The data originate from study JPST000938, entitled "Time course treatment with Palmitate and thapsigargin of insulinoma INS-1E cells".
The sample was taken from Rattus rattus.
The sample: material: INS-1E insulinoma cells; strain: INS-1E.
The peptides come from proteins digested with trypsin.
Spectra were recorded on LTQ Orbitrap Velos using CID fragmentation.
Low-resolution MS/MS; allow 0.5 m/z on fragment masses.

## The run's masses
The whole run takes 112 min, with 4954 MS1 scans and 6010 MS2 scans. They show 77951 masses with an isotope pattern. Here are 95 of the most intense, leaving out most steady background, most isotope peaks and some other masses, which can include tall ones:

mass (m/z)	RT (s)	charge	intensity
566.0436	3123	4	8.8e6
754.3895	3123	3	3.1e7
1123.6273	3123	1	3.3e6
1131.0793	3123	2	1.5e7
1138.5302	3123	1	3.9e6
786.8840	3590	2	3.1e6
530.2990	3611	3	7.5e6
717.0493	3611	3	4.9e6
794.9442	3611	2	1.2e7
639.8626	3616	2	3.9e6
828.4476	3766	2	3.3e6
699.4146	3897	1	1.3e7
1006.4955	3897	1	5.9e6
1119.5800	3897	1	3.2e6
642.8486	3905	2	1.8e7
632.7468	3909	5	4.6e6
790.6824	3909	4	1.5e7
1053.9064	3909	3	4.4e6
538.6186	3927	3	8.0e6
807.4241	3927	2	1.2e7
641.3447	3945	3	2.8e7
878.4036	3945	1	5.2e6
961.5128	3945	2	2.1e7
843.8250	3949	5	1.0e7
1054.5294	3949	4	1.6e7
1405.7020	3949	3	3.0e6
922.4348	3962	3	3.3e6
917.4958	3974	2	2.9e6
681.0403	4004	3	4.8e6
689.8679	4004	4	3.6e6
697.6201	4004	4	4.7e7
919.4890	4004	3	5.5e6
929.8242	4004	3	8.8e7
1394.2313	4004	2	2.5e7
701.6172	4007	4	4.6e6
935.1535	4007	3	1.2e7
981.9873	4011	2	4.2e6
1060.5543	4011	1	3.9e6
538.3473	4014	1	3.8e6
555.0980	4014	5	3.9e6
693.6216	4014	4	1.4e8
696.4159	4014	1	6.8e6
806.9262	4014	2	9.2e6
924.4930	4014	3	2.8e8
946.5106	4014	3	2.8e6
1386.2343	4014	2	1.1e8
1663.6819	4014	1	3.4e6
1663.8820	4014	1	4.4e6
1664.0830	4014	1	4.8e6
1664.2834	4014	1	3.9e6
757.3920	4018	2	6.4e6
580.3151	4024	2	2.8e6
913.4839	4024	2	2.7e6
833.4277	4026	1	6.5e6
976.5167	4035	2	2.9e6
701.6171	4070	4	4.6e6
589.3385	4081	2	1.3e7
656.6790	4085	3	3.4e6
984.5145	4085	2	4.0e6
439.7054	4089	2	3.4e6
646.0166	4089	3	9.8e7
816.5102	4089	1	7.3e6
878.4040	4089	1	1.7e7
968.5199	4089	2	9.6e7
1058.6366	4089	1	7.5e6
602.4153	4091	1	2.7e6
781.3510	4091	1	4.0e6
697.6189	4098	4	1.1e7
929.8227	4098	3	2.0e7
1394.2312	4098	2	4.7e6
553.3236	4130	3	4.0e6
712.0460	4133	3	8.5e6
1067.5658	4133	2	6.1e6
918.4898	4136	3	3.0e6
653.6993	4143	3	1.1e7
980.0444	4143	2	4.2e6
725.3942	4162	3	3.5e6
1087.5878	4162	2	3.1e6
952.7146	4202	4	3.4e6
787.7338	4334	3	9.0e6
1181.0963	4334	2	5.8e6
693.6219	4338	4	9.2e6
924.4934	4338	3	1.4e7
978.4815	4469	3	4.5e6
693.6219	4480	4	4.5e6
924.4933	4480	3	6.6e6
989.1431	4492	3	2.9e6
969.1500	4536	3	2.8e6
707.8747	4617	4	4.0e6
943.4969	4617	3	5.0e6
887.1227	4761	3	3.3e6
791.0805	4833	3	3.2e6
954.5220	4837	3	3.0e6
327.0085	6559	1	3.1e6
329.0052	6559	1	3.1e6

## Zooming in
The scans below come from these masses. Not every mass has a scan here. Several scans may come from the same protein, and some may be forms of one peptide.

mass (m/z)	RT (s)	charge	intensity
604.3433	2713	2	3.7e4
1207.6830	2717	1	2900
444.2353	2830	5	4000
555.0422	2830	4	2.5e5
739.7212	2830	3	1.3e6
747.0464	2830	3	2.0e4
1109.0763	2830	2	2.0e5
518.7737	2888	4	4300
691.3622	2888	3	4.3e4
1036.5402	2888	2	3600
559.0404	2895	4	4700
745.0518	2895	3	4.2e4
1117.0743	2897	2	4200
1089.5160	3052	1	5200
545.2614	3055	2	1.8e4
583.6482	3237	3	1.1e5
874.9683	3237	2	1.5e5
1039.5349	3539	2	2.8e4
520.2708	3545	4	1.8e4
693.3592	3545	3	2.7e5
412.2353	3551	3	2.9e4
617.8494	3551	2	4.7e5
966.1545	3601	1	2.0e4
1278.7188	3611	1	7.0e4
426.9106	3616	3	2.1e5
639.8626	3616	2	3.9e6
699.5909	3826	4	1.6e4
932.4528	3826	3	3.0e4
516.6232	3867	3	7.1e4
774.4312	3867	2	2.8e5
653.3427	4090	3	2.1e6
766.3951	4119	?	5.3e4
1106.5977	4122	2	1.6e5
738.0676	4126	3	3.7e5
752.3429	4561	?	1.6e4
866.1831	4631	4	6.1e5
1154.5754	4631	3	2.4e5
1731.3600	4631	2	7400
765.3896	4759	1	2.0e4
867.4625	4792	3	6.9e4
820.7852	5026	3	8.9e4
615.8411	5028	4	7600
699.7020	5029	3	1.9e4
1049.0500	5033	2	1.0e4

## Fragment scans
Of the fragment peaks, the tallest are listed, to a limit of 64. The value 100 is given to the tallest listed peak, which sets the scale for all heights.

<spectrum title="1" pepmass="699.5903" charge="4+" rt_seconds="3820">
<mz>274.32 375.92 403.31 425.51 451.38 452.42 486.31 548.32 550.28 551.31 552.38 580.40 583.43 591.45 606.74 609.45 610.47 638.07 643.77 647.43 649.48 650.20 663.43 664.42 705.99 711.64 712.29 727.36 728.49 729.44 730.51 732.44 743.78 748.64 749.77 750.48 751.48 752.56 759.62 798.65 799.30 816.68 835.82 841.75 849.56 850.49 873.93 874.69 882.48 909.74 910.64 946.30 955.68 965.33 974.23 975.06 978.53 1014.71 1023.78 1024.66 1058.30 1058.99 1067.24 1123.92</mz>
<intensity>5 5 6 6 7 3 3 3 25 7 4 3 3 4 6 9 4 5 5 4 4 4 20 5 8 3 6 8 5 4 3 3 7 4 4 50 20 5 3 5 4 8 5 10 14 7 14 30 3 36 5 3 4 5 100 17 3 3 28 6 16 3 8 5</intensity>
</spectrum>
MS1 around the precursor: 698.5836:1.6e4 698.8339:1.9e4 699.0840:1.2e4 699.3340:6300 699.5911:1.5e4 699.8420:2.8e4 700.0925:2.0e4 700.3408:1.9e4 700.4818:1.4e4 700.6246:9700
Suggested sequence: (+304.21)-NEVTLEFHQNDDAEVSLM(+15.99)EVR (firm, 99%)
Source protein: FACT complex subunit SSRP1 (Ssrp1, Q04931, Rattus norvegicus)
Peak annotations: y2 274.32, y3 403.31, b2 548.32, y4 550.28, y4 M+1 551.31, b3 647.43, y5 663.43, y5 M+1 664.42, y6-H2O 732.44, b4 748.64, y6 750.48, y6 M+1 751.48, b11++ 816.68, y7 849.56, y7 M+1 850.49, b12++ 873.93, b13++ 909.74, b14++ 974.23, y8 978.53, b15++ 1023.78, b16-H2O++ 1058.30, b16++ 1067.24

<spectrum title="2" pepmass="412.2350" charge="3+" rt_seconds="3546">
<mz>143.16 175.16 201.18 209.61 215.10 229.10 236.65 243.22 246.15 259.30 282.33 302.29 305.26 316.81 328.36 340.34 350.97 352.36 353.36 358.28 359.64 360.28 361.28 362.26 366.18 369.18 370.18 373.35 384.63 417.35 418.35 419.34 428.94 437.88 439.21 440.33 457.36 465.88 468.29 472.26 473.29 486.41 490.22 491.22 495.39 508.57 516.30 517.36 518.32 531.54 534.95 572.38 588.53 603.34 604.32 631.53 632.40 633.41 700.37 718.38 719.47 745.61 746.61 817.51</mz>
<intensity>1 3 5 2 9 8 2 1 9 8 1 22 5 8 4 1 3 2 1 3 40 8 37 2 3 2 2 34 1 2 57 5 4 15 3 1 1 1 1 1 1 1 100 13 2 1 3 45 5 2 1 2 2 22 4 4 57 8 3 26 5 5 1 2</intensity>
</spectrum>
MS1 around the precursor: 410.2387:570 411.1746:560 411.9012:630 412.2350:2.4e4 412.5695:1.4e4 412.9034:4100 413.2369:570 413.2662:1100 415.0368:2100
Suggested sequence: (+304.21)-LVDIEDAR (firm, 99%)
Source protein: Sodium/hydrogen exchanger 8 (Slc9a8, Q4L208, Rattus norvegicus)
Peak annotations: y1 175.16, y4-H2O++ 236.65, y2 246.15, y5++ 302.29, b3++ 316.81, y6++ 359.64, y3 361.28, y3 M+1 362.26, b4++ 373.35, b1 418.35, b1 M+1 419.34, b5-H2O++ 428.94, b5++ 437.88, y4 490.22, y4 M+1 491.22, b2 517.36, b2 M+1 518.32, y5 603.34, y5 M+1 604.32, b3 632.40, b3 M+1 633.41, y6-H2O 700.37, y6 718.38, y6 M+1 719.47, b4 745.61, b4 M+1 746.61

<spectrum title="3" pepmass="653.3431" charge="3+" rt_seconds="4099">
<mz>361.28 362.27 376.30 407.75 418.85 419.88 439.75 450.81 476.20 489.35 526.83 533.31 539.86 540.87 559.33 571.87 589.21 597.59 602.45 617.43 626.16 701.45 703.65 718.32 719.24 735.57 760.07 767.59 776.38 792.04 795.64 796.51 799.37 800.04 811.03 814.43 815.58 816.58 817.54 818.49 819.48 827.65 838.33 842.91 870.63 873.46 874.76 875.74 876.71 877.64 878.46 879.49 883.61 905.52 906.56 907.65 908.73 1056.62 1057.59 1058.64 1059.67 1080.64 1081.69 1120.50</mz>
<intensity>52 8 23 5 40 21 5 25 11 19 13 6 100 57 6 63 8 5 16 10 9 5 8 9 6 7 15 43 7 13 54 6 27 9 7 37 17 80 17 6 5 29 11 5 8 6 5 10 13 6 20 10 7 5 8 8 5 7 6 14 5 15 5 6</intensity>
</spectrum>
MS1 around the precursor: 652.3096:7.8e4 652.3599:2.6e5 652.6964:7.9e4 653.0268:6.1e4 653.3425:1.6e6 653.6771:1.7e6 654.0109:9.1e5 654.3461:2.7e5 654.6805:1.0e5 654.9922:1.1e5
Suggested sequence: (+304.21)-AILVDLEP(+15.99)GTMDSVR, carrying a sodium ion in place of a proton (+21.982 Da) at an undetermined site (speculative, 35%) or (+304.21)-AILVDLEPGTM(+15.99)DSVR + a sodium ion in place of a proton (+21.982 Da) (site open) (speculative, 5%)
Source protein: Tubulin beta-5 chain (Tubb5, P69897, Rattus norvegicus) (or a close relative), if the peptide is right
Peak annotations for the leading candidate: y3 361.28, y3 M+1 362.27, b1 376.30, y8++ 439.75, y4 476.20, b2 489.35, b8++ 597.59, b3 602.45, b9++ 626.16, b4 701.45, y13++ 735.57, y14++ 792.04, b12++ 799.37, b13++ 842.91, y8 878.46, y8 M+1 879.49, b14-H2O++ 883.61, b7 1080.64, b7 M+1 1081.69, y10 1120.50

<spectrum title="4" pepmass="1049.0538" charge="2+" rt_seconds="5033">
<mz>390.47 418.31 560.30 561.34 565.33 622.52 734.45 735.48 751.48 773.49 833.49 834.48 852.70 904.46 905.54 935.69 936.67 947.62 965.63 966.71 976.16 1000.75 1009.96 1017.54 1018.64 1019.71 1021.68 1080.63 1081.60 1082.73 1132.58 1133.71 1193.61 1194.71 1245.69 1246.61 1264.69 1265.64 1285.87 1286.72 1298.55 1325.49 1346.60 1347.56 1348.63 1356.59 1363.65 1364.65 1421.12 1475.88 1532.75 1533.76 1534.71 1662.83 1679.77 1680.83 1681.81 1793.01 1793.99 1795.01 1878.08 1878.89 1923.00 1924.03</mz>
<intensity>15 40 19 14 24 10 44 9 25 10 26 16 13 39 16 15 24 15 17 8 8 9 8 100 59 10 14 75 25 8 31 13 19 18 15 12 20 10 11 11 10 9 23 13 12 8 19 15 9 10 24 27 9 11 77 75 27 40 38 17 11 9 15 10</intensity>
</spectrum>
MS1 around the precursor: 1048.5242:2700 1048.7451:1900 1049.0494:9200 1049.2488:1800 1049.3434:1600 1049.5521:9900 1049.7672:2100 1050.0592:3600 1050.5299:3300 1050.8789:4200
Suggested sequence: (+304.21)-IFGETIDIAVGNC(+57.02)LDR (firm, 99%)
Source protein: tRNA N6-adenosine threonylcarbamoyltransferase (Osgep, Q9WVS2, Rattus norvegicus)
Peak annotations: b1 418.31, b2 565.33, b3 622.52, y6 734.45, y6 M+1 735.48, b4 751.48, y7 833.49, y8 904.46, y8 M+1 905.54, b6-H2O 947.62, b6 965.63, b6 M+1 966.71, y9 1017.54, y9 M+1 1018.64, b7 1080.63, b7 M+1 1081.60, y10 1132.58, y10 M+1 1133.71, b8 1193.61, y11 1245.69, y11 M+1 1246.61, b9 1264.69, b9 M+1 1265.64, y12 1346.60, y12 M+1 1347.56, b10 1363.65, b10 M+1 1364.65, y13 1475.88, y14 1532.75, y14 M+1 1533.76, y15-NH3 1662.83, y15 1679.77, y15 M+1 1680.83, b15 1923.00, b15 M+1 1924.03

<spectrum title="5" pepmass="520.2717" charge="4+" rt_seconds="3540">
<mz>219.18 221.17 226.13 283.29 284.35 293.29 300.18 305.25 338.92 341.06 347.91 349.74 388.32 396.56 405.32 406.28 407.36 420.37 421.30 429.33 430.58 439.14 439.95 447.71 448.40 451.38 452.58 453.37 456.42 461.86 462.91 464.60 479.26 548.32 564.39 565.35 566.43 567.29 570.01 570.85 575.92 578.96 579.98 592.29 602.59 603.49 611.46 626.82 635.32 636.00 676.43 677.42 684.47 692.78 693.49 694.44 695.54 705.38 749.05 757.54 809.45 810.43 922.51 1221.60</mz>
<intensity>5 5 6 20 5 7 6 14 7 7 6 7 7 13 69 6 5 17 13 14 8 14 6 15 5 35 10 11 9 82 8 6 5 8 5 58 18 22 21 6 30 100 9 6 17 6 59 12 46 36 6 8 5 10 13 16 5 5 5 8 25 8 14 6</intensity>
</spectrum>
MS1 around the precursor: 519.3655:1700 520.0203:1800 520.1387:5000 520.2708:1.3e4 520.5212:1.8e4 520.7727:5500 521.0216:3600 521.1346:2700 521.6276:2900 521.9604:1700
Suggested sequence: (+304.21)-DM(+15.99)NQILDAYENK(+304.21) (firm, 99%)
Source protein: Tryptophan--tRNA ligase, cytoplasmic (Wars1, Q6P7B0, Rattus norvegicus)
Peak annotations: y2++ 283.29, y3++ 347.91, b4++ 405.32, b1 420.37, y4++ 429.33, y1 451.38, y1 M+1 452.58, b5++ 461.86, y2-NH3 548.32, y2 565.35, y2 M+1 566.43, b2 567.29, y7-H2O++ 570.01, b7++ 575.92, y7++ 578.96, b8-H2O++ 602.59, b8++ 611.46, y8++ 635.32, y3-H2O 676.43, y3-NH3 677.42, b9++ 692.78, y3 694.44, y3 M+1 695.54, b10++ 757.54, b4 809.45, b4 M+1 810.43, b5 922.51, b8 1221.60

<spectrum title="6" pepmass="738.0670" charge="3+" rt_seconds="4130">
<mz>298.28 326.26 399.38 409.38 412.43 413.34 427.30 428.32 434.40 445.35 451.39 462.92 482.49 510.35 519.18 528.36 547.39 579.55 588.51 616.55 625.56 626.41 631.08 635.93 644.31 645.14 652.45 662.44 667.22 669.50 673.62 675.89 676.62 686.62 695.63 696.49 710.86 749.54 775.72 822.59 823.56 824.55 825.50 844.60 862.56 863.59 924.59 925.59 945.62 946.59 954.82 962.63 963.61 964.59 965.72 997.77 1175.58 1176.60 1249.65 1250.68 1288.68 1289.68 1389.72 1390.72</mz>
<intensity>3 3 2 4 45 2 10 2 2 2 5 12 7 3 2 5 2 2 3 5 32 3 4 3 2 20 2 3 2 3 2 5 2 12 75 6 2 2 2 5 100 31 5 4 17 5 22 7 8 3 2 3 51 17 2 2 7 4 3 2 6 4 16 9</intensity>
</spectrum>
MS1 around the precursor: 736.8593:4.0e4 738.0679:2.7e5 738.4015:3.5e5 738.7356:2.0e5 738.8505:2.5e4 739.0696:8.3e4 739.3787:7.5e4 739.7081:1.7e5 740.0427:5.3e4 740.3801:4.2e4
Suggested sequence: (+304.21)-ELDSITPDITPGW(+31.99)K(+304.21) (good, 90%)
Source protein: MICOS complex subunit Mic60 (Immt, Q3KR86, Rattus norvegicus)
Peak annotations: y4++ 412.43, y1 451.39, y5++ 462.92, b2 547.39, b8++ 588.51, y8++ 625.56, b9-H2O++ 635.93, b9++ 645.14, y2-NH3 652.45, b3 662.44, y2 669.50, y9++ 675.89, b10-H2O++ 686.62, b10++ 695.63, b4 749.54, y4 823.56, y4 M+1 824.55, b5-H2O 844.60, b5 862.56, b5 M+1 863.59, y5 924.59, y5 M+1 925.59, b6-H2O 945.62, b6-H2O M+1 946.59, b6 963.61, b6 M+1 964.59, b8 1175.58, b8 M+1 1176.60, y8 1249.65, y8 M+1 1250.68, b9 1288.68, b9 M+1 1289.68, b10 1389.72, b10 M+1 1390.72

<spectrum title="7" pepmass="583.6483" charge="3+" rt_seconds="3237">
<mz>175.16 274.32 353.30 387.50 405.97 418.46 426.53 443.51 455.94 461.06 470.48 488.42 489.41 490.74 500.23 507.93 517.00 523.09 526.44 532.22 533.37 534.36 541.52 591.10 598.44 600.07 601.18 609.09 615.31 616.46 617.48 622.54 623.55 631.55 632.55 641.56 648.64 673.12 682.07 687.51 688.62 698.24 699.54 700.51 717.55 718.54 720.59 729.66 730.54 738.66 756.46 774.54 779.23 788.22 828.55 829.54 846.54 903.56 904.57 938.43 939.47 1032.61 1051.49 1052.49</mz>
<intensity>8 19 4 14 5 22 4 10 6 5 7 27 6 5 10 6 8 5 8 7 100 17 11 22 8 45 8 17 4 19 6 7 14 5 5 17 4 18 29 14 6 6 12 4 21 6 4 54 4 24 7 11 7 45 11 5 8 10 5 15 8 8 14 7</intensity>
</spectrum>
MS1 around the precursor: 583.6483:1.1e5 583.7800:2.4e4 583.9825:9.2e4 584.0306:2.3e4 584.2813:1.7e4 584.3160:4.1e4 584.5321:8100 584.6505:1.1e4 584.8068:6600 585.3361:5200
Suggested sequence: (+304.21)-LDPGSEETQTLVR (firm, 99%)
Source protein: Elongation factor 1-gamma (Eef1g, Q68FR6, Rattus norvegicus)
Peak annotations: y1 175.16, y2 274.32, y3 387.50, b1 418.46, b6-H2O++ 443.51, y4-H2O 470.48, y4 488.42, y4 M+1 489.41, b7-H2O++ 507.93, b7++ 517.00, b2 533.37, b2 M+1 534.36, y5-H2O 598.44, y11-H2O++ 600.07, y11++ 609.09, y5 616.46, y5 M+1 617.48, b9-H2O++ 622.54, b9++ 631.55, b10-H2O++ 673.12, b10++ 682.07, b4 687.51, b4 M+1 688.62, y6-H2O 699.54, y6 717.55, y6 M+1 718.54, b11-H2O++ 729.66, b11++ 738.66, b5-H2O 756.46, b5 774.54, b12++ 788.22, y7-H2O 828.55, y7 846.54, b6 903.56, b6 M+1 904.57, b7 1032.61

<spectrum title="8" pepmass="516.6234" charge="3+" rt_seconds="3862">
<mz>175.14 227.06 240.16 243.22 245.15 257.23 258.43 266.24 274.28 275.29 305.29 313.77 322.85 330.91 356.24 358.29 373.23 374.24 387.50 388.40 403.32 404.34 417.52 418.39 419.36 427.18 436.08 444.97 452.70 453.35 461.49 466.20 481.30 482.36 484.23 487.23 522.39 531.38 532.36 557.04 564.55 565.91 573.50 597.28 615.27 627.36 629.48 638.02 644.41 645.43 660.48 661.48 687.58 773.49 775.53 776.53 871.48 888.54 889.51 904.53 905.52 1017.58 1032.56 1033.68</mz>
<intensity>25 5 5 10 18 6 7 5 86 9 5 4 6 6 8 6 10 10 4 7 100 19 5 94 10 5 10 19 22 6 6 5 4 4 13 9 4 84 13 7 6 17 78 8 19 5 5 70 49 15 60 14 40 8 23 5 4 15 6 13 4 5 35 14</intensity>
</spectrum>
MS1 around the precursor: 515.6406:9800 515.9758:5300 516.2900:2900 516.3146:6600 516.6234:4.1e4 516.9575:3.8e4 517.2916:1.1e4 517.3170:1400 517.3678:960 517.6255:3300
Suggested sequence: (+304.21)-LLEDEQLEVR (firm, 99%)
Source protein: Proteasome activator complex subunit 4 (Psme4, A0A0G2KAX0, Rattus norvegicus)
Peak annotations: y1 175.14, y2-NH3 257.23, y2 274.28, y5-H2O++ 313.77, y5++ 322.85, y6++ 387.50, y3 403.32, y3 M+1 404.34, b1 418.39, b1 M+1 419.36, y7++ 444.97, b5++ 452.70, b2 531.38, b2 M+1 532.36, b7-H2O++ 564.55, y9++ 565.91, b7++ 573.50, y5-NH3 627.36, b8++ 638.02, y5 644.41, y5 M+1 645.43, b3 660.48, b3 M+1 661.48, b9++ 687.58, y6 773.49, b4 775.53, b4 M+1 776.53, y7-NH3 871.48, y7 888.54, y7 M+1 889.51, b5 904.53, b5 M+1 905.52, y8 1017.58, b6 1032.56, b6 M+1 1033.68

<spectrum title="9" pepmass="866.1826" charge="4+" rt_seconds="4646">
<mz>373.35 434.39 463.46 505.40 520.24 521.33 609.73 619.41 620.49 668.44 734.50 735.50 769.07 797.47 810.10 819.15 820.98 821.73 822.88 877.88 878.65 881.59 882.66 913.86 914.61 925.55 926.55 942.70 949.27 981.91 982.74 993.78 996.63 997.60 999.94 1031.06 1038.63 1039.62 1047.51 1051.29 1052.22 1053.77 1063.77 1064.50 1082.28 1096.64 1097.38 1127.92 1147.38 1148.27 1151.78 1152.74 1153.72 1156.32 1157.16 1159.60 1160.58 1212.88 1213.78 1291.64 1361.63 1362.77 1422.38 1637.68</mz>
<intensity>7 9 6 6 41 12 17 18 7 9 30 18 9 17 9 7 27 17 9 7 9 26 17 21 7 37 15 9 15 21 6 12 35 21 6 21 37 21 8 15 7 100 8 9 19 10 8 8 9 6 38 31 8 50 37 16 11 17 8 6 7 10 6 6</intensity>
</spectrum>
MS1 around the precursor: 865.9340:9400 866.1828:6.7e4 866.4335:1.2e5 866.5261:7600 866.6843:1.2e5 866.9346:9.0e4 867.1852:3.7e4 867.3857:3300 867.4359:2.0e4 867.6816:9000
Suggested sequence: (+304.21)-EAYEAGLIGK(+304.21)NAC(+57.02)DSDYDFDVFVVR (firm, 99%)
Source protein: NADH dehydrogenase [ubiquinone] flavoprotein 1, mitochondrial (Ndufv1, A0A8I6ALF5, Rattus norvegicus)
Peak annotations: y3 373.35, b1 434.39, b6++ 463.46, b2 505.40, y4 520.24, y4 M+1 521.33, y5 619.41, y5 M+1 620.49, b3 668.44, y6 734.50, y6 M+1 735.50, b4 797.47, y13-H2O++ 810.10, y13++ 819.15, b10++ 820.98, y7 881.59, y7 M+1 882.66, b12++ 913.86, b6 925.55, b6 M+1 926.55, b13++ 993.78, y8 996.63, y8 M+1 997.60, b7 1038.63, b7 M+1 1039.62, b14++ 1051.29, y16++ 1127.92, y17-H2O++ 1147.38, b8 1151.78, b8 M+1 1152.74, y17++ 1156.32, y9 1159.60, y9 M+1 1160.58, y18++ 1212.88, y11 1361.63, b20++ 1422.38

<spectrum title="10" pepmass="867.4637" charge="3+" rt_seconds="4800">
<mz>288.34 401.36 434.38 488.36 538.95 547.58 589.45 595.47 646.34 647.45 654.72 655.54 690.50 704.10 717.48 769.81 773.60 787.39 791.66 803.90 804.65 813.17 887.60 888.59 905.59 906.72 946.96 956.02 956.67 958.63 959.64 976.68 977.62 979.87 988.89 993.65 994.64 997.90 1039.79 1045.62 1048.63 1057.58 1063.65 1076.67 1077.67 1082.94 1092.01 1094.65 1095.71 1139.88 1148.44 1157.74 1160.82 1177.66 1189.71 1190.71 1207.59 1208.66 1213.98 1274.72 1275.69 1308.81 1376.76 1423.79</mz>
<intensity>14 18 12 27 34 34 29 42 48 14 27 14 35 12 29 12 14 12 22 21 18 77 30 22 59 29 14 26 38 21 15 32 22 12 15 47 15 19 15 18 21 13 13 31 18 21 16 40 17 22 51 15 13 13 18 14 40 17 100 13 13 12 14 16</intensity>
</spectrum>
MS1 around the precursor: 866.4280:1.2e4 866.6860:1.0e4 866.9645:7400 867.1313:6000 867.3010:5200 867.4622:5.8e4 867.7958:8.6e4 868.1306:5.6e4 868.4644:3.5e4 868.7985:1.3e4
Suggested sequence: (+304.21)-ELVAEFTLTDNSANTTTSLLR (firm, 99%)
Source protein: HEAT repeat containing 5B (Heatr5b, A0ABK0LGW6, Rattus norvegicus)
Peak annotations: y2 288.34, y3 401.36, b1 434.38, y4 488.36, y5 589.45, y6 690.50, b4 717.48, b11++ 769.81, y7 791.66, y15++ 804.65, b12++ 813.17, y8-H2O 887.60, y8 905.59, y8 M+1 906.72, b15++ 956.02, y9-H2O 958.63, y9-H2O M+1 959.64, y9 976.68, y9 M+1 977.62, b6 993.65, b6 M+1 994.64, y10-H2O 1045.62, y10 1063.65, b7-H2O 1076.67, b7-H2O M+1 1077.67, b7 1094.65, b7 M+1 1095.71, b19-H2O++ 1148.44, y11 1177.66, b8-H2O 1189.71, b8-H2O M+1 1190.71, b20++ 1213.98, y12-H2O 1274.72, y12-NH3 1275.69, b9 1308.81, y13-NH3 1376.76, b10 1423.79

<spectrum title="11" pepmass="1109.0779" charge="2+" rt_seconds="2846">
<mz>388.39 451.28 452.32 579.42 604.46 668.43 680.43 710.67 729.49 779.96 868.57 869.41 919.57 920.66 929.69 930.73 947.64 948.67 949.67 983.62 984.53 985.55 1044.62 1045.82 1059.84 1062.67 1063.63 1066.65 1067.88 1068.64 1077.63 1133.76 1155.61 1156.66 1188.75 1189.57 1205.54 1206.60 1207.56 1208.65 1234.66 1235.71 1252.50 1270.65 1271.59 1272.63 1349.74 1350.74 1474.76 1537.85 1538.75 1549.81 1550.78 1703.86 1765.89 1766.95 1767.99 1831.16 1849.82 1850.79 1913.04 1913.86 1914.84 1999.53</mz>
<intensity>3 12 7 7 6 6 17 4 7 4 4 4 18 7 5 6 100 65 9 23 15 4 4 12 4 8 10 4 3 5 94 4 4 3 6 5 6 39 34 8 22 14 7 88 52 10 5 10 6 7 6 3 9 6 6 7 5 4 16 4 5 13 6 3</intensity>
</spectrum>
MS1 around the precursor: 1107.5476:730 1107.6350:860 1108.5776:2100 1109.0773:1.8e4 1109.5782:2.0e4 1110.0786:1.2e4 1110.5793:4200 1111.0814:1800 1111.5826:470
Suggested sequence: (+304.21)-M(+15.99)SESLDTADPAVTGAK(+304.21) (firm, 99%)
Source protein: Ras-related protein Rab-3A (Rab3a, P63012, Rattus norvegicus)
Peak annotations: y1 451.28, b1 452.32, y3 579.42, b3 668.43, y4 680.43, b5 868.57, y7-H2O 929.69, y7-NH3 930.73, y7 947.64, y7 M+1 948.67, b6 983.62, b6 M+1 984.53, y8-H2O 1044.62, y8 1062.67, b7-H2O 1066.65, y9 1133.76, b8 1155.61, b8 M+1 1156.66, y10 1234.66, y10 M+1 1235.71, b9-H2O 1252.50, b9 1270.65, b9 M+1 1271.59, b12 1537.85, b12 M+1 1538.75, y13 1549.81, y15 1765.89, b15 1766.95, b15 M+1 1767.99

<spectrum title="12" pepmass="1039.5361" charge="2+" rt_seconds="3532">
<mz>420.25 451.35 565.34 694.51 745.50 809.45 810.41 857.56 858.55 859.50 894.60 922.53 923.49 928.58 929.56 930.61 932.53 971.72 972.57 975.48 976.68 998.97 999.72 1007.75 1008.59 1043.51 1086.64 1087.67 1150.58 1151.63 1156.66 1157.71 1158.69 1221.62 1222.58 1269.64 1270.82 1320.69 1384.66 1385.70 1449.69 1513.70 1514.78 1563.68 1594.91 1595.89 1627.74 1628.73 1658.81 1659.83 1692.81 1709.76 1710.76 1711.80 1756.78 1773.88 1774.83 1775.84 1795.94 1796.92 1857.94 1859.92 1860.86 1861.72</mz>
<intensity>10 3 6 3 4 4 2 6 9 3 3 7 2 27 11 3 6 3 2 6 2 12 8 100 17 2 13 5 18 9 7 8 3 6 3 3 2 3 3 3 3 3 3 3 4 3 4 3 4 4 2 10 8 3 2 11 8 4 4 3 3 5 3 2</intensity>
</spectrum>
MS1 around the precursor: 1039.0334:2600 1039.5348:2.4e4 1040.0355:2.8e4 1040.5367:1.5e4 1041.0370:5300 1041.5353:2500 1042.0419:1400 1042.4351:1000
Same neutral mass as scan 5, at another charge and at about the same time. Shared peaks include scan 5's b1, b4, b5, b8, y1, y2 and y3.
Suggested sequence: (+304.21)-DM(+15.99)NQILDAYENK(+304.21) (firm, 99%)
Source protein: Tryptophan--tRNA ligase, cytoplasmic (Wars1, Q6P7B0, Rattus norvegicus)
Peak annotations: b1 420.25, y1 451.35, y2 565.34, y3 694.51, b4 809.45, b4 M+1 810.41, y4 857.56, a5 894.60, b5 922.53, b5 M+1 923.49, y5 928.58, y5 M+1 929.56, y6 1043.51, b7 1150.58, b7 M+1 1151.63, y7 1156.66, b8 1221.62, b8 M+1 1222.58, y8 1269.64, y8 M+1 1270.82, b9 1384.66, b10 1513.70, b10 M+1 1514.78, b11 1627.74, b11 M+1 1628.73, y11 1658.81, y11 M+1 1659.83

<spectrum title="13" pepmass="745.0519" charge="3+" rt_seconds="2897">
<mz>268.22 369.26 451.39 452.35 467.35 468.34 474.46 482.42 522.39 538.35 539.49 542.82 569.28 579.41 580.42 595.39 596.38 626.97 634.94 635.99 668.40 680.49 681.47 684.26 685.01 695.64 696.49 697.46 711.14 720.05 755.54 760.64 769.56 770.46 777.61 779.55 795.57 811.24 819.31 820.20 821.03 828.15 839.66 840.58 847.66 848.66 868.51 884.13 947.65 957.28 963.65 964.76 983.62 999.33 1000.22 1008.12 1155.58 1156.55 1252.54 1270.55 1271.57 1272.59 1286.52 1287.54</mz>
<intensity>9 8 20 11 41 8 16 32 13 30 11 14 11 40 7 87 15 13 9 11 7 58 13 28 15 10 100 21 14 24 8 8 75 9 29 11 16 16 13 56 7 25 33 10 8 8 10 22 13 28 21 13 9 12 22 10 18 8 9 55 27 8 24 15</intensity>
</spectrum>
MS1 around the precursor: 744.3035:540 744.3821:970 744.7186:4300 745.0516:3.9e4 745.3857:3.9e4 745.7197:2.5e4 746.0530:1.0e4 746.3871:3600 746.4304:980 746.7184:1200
Relative to scan 11, the neutral mass is about 15.99 Da heavier. Recurring here: scan 11's y1, y3, y4 and y7. Moved by the same mass: that scan's b3 to 684.26, b6 to 999.33, b9 to 1286.52.
Suggested sequence: (+304.21)-M(+31.99)SESLDTADPAVTGAK(+304.21) (good, 90%)
Source protein: Ras-related protein Rab-3A (Rab3a, P63012, Rattus norvegicus)
Peak annotations: y1 451.39, y7++ 474.46, y2 522.39, y3 579.41, y3 M+1 580.42, b9-H2O++ 634.94, y4 680.49, y4 M+1 681.47, b3 684.26, b12++ 777.61, y5 779.55, b13++ 828.15, y14++ 839.66, y7 947.65, b6 999.33, b9 1286.52, b9 M+1 1287.54

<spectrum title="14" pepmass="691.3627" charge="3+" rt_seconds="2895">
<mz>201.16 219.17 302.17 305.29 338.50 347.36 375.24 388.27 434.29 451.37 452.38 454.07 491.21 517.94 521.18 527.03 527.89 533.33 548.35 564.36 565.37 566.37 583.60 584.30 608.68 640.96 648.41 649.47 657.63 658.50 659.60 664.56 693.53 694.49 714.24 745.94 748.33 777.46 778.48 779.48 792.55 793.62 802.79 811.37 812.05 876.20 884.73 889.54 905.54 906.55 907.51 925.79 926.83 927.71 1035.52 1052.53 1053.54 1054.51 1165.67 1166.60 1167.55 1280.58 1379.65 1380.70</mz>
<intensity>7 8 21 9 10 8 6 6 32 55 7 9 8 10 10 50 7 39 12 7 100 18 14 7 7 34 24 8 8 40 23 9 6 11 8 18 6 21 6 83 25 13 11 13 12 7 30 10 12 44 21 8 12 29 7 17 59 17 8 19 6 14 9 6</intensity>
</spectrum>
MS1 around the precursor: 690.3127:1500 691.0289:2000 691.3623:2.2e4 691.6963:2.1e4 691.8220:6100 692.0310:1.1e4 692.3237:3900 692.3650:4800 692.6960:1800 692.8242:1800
Suggested sequence: (+304.21)-EVDEQM(+15.99)LN(+0.98)VQNK(+304.21) (firm, 98%)
Source protein: Tubulin beta-5 chain (Tubb5, P69897, Rattus norvegicus) (or a close relative)
Peak annotations: y3++ 347.36, b1 434.29, y1 451.37, y1 M+1 452.38, b6-H2O++ 517.94, b6++ 527.03, b2 533.33, y2-NH3 548.35, y2 565.37, y2 M+1 566.37, b7++ 583.60, y7++ 584.30, b8++ 640.96, b3 or y8++ 648.41, y3 693.53, b4 777.46, b4 M+1 778.48, y4 792.55, y4 M+1 793.62, b11++ 811.37, y5-H2O 889.54, b5 905.54, y5 907.51, b6-NH3 1035.52, b6 1052.53, b7 1165.67, b8 1280.58, b9 1379.65, b9 M+1 1380.70

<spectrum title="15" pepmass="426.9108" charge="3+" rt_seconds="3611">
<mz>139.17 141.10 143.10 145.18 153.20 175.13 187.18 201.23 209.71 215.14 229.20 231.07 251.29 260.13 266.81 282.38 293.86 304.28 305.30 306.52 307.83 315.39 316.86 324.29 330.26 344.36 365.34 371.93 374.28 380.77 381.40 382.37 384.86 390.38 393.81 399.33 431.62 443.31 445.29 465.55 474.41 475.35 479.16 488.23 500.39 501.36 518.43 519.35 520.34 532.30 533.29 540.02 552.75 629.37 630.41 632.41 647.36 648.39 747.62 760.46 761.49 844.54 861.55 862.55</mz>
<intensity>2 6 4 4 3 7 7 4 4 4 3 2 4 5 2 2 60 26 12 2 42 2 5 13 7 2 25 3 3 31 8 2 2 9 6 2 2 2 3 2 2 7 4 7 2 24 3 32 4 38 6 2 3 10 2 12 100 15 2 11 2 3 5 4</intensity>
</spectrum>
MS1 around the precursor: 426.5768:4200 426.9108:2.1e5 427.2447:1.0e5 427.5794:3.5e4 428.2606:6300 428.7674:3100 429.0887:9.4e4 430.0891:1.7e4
Suggested sequence: (+304.21)-LTLDDIER (good, 90%) or (+304.21)-VDIETLER (speculative, 5%)
Source protein: Ubiquitin-like protein 4A (Ubl4a, B2GV38, Rattus norvegicus)
Peak annotations for the leading candidate: y1 175.13, y4++ 266.81, y2 304.28, y5++ 324.29, b4-H2O++ 365.34, b4++ 374.28, y6++ 380.77, a1 390.38, b2-H2O 501.36, b2 519.35, b2 M+1 520.34, y4 532.30, y4 M+1 533.29, y5-H2O 629.37, y5-H2O M+1 630.41, b3 632.41, y5 647.36, y5 M+1 648.39, y6 760.46, y6 M+1 761.49, y7 861.55

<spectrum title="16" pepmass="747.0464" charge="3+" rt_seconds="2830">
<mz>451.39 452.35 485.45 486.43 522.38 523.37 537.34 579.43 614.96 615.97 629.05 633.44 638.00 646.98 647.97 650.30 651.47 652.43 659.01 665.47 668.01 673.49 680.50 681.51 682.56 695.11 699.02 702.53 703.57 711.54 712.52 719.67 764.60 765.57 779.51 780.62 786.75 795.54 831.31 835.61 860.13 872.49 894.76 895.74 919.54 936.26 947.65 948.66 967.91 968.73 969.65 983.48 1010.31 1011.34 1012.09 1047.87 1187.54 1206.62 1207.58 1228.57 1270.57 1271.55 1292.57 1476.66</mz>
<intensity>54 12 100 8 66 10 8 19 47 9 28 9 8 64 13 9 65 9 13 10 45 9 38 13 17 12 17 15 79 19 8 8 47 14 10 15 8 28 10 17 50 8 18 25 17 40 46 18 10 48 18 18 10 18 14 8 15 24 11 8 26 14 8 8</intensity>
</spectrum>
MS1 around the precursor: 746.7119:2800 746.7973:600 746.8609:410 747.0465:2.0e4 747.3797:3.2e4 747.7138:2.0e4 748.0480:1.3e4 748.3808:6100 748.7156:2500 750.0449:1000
Suggested sequence: no peptide assigned

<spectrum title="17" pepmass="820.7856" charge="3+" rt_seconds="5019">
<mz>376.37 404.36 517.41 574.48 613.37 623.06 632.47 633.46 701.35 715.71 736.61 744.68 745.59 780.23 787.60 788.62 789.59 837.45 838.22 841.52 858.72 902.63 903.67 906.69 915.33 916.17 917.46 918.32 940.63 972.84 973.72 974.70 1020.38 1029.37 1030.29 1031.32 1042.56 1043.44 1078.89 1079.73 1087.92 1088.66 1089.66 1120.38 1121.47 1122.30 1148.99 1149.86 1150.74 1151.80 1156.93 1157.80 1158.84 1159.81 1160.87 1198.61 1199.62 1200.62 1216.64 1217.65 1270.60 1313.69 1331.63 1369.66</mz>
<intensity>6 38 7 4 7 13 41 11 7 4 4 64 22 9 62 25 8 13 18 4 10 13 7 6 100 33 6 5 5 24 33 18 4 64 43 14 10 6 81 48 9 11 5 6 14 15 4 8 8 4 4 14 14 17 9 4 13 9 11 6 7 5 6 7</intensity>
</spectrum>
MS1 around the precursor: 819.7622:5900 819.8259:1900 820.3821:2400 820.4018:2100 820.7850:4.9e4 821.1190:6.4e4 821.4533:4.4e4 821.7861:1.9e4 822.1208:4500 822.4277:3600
Suggested sequence: (+304.21)-VIDLIDRDQGEDC(+57.02)LLLLR (firm, 99%)
Source protein: Kinetochore associated 1 (Kntc1, A0A8I6G9X6, Rattus norvegicus)
Peak annotations: a1 376.37, b1 404.36, b2 517.41, b8++ 623.06, b3 632.47, b3 M+1 633.46, b10++ 715.71, y12++ 744.68, b11++ 780.23, y6 787.60, y6 M+1 788.62, b12++ 837.45, y14++ or b5 858.72, y7 902.63, y7 M+1 903.67, y15++ 915.33, b13++ 917.46, y16++ 972.84, b6 973.72, b6 M+1 974.70, y17++ 1029.37, y9 1088.66, y9 M+1 1089.66, y10 1216.64, y10 M+1 1217.65, y11 1331.63

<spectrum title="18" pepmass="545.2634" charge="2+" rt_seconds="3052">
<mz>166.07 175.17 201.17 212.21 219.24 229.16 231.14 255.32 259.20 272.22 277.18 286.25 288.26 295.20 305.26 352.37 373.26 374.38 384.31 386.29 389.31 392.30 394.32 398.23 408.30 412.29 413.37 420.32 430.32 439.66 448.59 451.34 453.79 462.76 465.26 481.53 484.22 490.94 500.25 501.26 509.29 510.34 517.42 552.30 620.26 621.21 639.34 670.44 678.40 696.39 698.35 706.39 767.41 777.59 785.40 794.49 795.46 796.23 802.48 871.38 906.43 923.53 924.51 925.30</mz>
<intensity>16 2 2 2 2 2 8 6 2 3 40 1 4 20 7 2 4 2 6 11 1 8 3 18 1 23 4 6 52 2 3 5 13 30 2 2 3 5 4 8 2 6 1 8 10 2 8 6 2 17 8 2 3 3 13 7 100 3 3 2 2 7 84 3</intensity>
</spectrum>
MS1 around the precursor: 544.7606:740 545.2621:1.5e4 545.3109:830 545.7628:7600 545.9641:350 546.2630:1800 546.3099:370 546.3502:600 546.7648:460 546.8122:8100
Suggested sequence: (+304.21)-SC(+57.02)SGVEF (firm, 99%)
Source protein: Non-selective voltage-gated ion channel VDAC2 (Vdac2, P81155, Rattus norvegicus) (or a close relative)
Peak annotations: y1 166.07, y2-H2O 277.18, y2 295.20, b1 392.30, y3 394.32, y4 451.34, b2 552.30, b3 639.34, b4-H2O 678.40, b4 696.39, y6 698.35, a5 767.41, b5-H2O 777.59, b5 795.46, b6 924.51

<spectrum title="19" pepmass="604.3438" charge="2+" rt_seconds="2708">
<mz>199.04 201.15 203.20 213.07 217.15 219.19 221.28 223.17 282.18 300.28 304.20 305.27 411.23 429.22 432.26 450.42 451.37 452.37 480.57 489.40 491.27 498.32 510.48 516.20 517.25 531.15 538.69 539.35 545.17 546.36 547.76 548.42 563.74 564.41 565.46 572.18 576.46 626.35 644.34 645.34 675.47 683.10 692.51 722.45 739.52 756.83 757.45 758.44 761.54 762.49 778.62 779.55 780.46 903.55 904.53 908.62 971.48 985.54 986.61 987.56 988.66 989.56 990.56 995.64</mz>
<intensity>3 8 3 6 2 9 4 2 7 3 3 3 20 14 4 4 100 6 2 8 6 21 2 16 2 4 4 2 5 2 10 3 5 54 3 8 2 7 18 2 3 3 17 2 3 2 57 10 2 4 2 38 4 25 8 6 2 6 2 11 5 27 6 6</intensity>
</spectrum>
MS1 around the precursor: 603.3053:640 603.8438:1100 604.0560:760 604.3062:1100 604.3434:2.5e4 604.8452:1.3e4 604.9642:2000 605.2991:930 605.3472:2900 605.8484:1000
Suggested sequence: (+42.01)-AVSESQLK(+304.21) (firm, 99%)
Source protein: Tumor susceptibility gene 101 protein (Tsg101, Q6IRE4, Rattus norvegicus)
Peak annotations: b2 213.07, b3-H2O 282.18, b3 300.28, b4-H2O 411.23, b4 429.22, y1 451.37, y1 M+1 452.37, y6-H2O++ 489.40, y6++ or b5-H2O 498.32, b5 516.20, b5 M+1 517.25, y7++ 547.76, y2 564.41, y2 M+1 565.46, b6-H2O 626.35, b6 644.34, b6 M+1 645.34, y3-NH3 675.47, y3 692.51, b7 757.45, b7 M+1 758.44, y4-H2O 761.54, y4-NH3 762.49, y4 779.55, y4 M+1 780.46, y5 908.62, y6 995.64

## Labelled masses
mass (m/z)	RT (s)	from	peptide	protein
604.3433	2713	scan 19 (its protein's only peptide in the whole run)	(+42.01)-AVSESQLK(+304.21)	Tsg101 (rests on one peptide)
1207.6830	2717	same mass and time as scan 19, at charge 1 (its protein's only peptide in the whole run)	(+42.01)-AVSESQLK(+304.21)	Tsg101 (rests on one peptide)
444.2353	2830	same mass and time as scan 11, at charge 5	(+304.21)-M(+15.99)SESLDTADPAVTGAK(+304.21)	Rab3a
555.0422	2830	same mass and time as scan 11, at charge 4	(+304.21)-M(+15.99)SESLDTADPAVTGAK(+304.21)	Rab3a
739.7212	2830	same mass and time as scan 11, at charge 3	(+304.21)-M(+15.99)SESLDTADPAVTGAK(+304.21)	Rab3a
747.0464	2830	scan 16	unlabelled	-
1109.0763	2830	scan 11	(+304.21)-M(+15.99)SESLDTADPAVTGAK(+304.21)	Rab3a
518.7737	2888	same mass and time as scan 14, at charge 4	(+304.21)-EVDEQM(+15.99)LN(+0.98)VQNK(+304.21)	Tubb5 (or a close relative)
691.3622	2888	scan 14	(+304.21)-EVDEQM(+15.99)LN(+0.98)VQNK(+304.21)	Tubb5 (or a close relative)
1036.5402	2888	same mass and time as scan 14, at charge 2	(+304.21)-EVDEQM(+15.99)LN(+0.98)VQNK(+304.21)	Tubb5 (or a close relative)
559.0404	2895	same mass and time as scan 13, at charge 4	(+304.21)-M(+31.99)SESLDTADPAVTGAK(+304.21)	Rab3a
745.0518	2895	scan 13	(+304.21)-M(+31.99)SESLDTADPAVTGAK(+304.21)	Rab3a
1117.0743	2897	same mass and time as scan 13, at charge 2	(+304.21)-M(+31.99)SESLDTADPAVTGAK(+304.21)	Rab3a
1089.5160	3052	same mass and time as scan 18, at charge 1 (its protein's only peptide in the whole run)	(+304.21)-SC(+57.02)SGVEF	Vdac2 (or a close relative) (rests on one peptide)
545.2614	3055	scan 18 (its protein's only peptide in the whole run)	(+304.21)-SC(+57.02)SGVEF	Vdac2 (or a close relative) (rests on one peptide)
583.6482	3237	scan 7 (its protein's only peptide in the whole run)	(+304.21)-LDPGSEETQTLVR	Eef1g (rests on one peptide)
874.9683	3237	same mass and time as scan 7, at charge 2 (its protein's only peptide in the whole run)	(+304.21)-LDPGSEETQTLVR	Eef1g (rests on one peptide)
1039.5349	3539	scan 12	(+304.21)-DM(+15.99)NQILDAYENK(+304.21)	Wars1
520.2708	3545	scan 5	(+304.21)-DM(+15.99)NQILDAYENK(+304.21)	Wars1
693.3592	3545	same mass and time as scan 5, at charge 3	(+304.21)-DM(+15.99)NQILDAYENK(+304.21)	Wars1
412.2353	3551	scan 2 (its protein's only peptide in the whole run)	(+304.21)-LVDIEDAR	Slc9a8 (rests on one peptide)
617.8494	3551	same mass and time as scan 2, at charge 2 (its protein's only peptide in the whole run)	(+304.21)-LVDIEDAR	Slc9a8 (rests on one peptide)
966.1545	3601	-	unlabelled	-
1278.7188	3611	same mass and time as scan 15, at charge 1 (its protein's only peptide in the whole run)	(+304.21)-LTLDDIER	Ubl4a (rests on one peptide)
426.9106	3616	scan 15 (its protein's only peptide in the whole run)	(+304.21)-LTLDDIER	Ubl4a (rests on one peptide)
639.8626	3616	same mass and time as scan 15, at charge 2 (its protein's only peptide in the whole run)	(+304.21)-LTLDDIER	Ubl4a (rests on one peptide)
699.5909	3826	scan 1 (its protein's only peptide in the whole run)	(+304.21)-NEVTLEFHQNDDAEVSLM(+15.99)EVR	Ssrp1 (rests on one peptide)
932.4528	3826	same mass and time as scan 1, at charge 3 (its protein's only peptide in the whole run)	(+304.21)-NEVTLEFHQNDDAEVSLM(+15.99)EVR	Ssrp1 (rests on one peptide)
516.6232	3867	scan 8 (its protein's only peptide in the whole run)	(+304.21)-LLEDEQLEVR	Psme4 (rests on one peptide)
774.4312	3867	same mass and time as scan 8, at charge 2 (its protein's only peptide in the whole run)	(+304.21)-LLEDEQLEVR	Psme4 (rests on one peptide)
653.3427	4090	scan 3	(+304.21)-AILVDLEP(+15.99)GTMDSVR with a sodium ion in place of a proton (+21.982 Da); the site is not settled (only a guess)	Tubb5 (or a close relative), if the peptide is right
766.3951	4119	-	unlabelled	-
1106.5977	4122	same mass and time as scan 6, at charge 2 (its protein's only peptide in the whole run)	(+304.21)-ELDSITPDITPGW(+31.99)K(+304.21)	Immt (rests on one peptide)
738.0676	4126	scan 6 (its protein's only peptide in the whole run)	(+304.21)-ELDSITPDITPGW(+31.99)K(+304.21)	Immt (rests on one peptide)
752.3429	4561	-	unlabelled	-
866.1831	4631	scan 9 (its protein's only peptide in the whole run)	(+304.21)-EAYEAGLIGK(+304.21)NAC(+57.02)DSDYDFDVFVVR	Ndufv1 (rests on one peptide)
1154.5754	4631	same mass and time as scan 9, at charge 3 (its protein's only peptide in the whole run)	(+304.21)-EAYEAGLIGK(+304.21)NAC(+57.02)DSDYDFDVFVVR	Ndufv1 (rests on one peptide)
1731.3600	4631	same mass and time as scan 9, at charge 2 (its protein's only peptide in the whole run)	(+304.21)-EAYEAGLIGK(+304.21)NAC(+57.02)DSDYDFDVFVVR	Ndufv1 (rests on one peptide)
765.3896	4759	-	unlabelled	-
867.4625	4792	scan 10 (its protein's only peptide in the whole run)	(+304.21)-ELVAEFTLTDNSANTTTSLLR	Heatr5b (rests on one peptide)
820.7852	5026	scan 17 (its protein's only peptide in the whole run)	(+304.21)-VIDLIDRDQGEDC(+57.02)LLLLR	Kntc1 (rests on one peptide)
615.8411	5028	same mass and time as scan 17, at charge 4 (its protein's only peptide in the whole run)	(+304.21)-VIDLIDRDQGEDC(+57.02)LLLLR	Kntc1 (rests on one peptide)
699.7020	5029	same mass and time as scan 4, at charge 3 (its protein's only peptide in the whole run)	(+304.21)-IFGETIDIAVGNC(+57.02)LDR	Osgep (rests on one peptide)
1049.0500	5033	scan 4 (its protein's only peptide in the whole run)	(+304.21)-IFGETIDIAVGNC(+57.02)LDR	Osgep (rests on one peptide)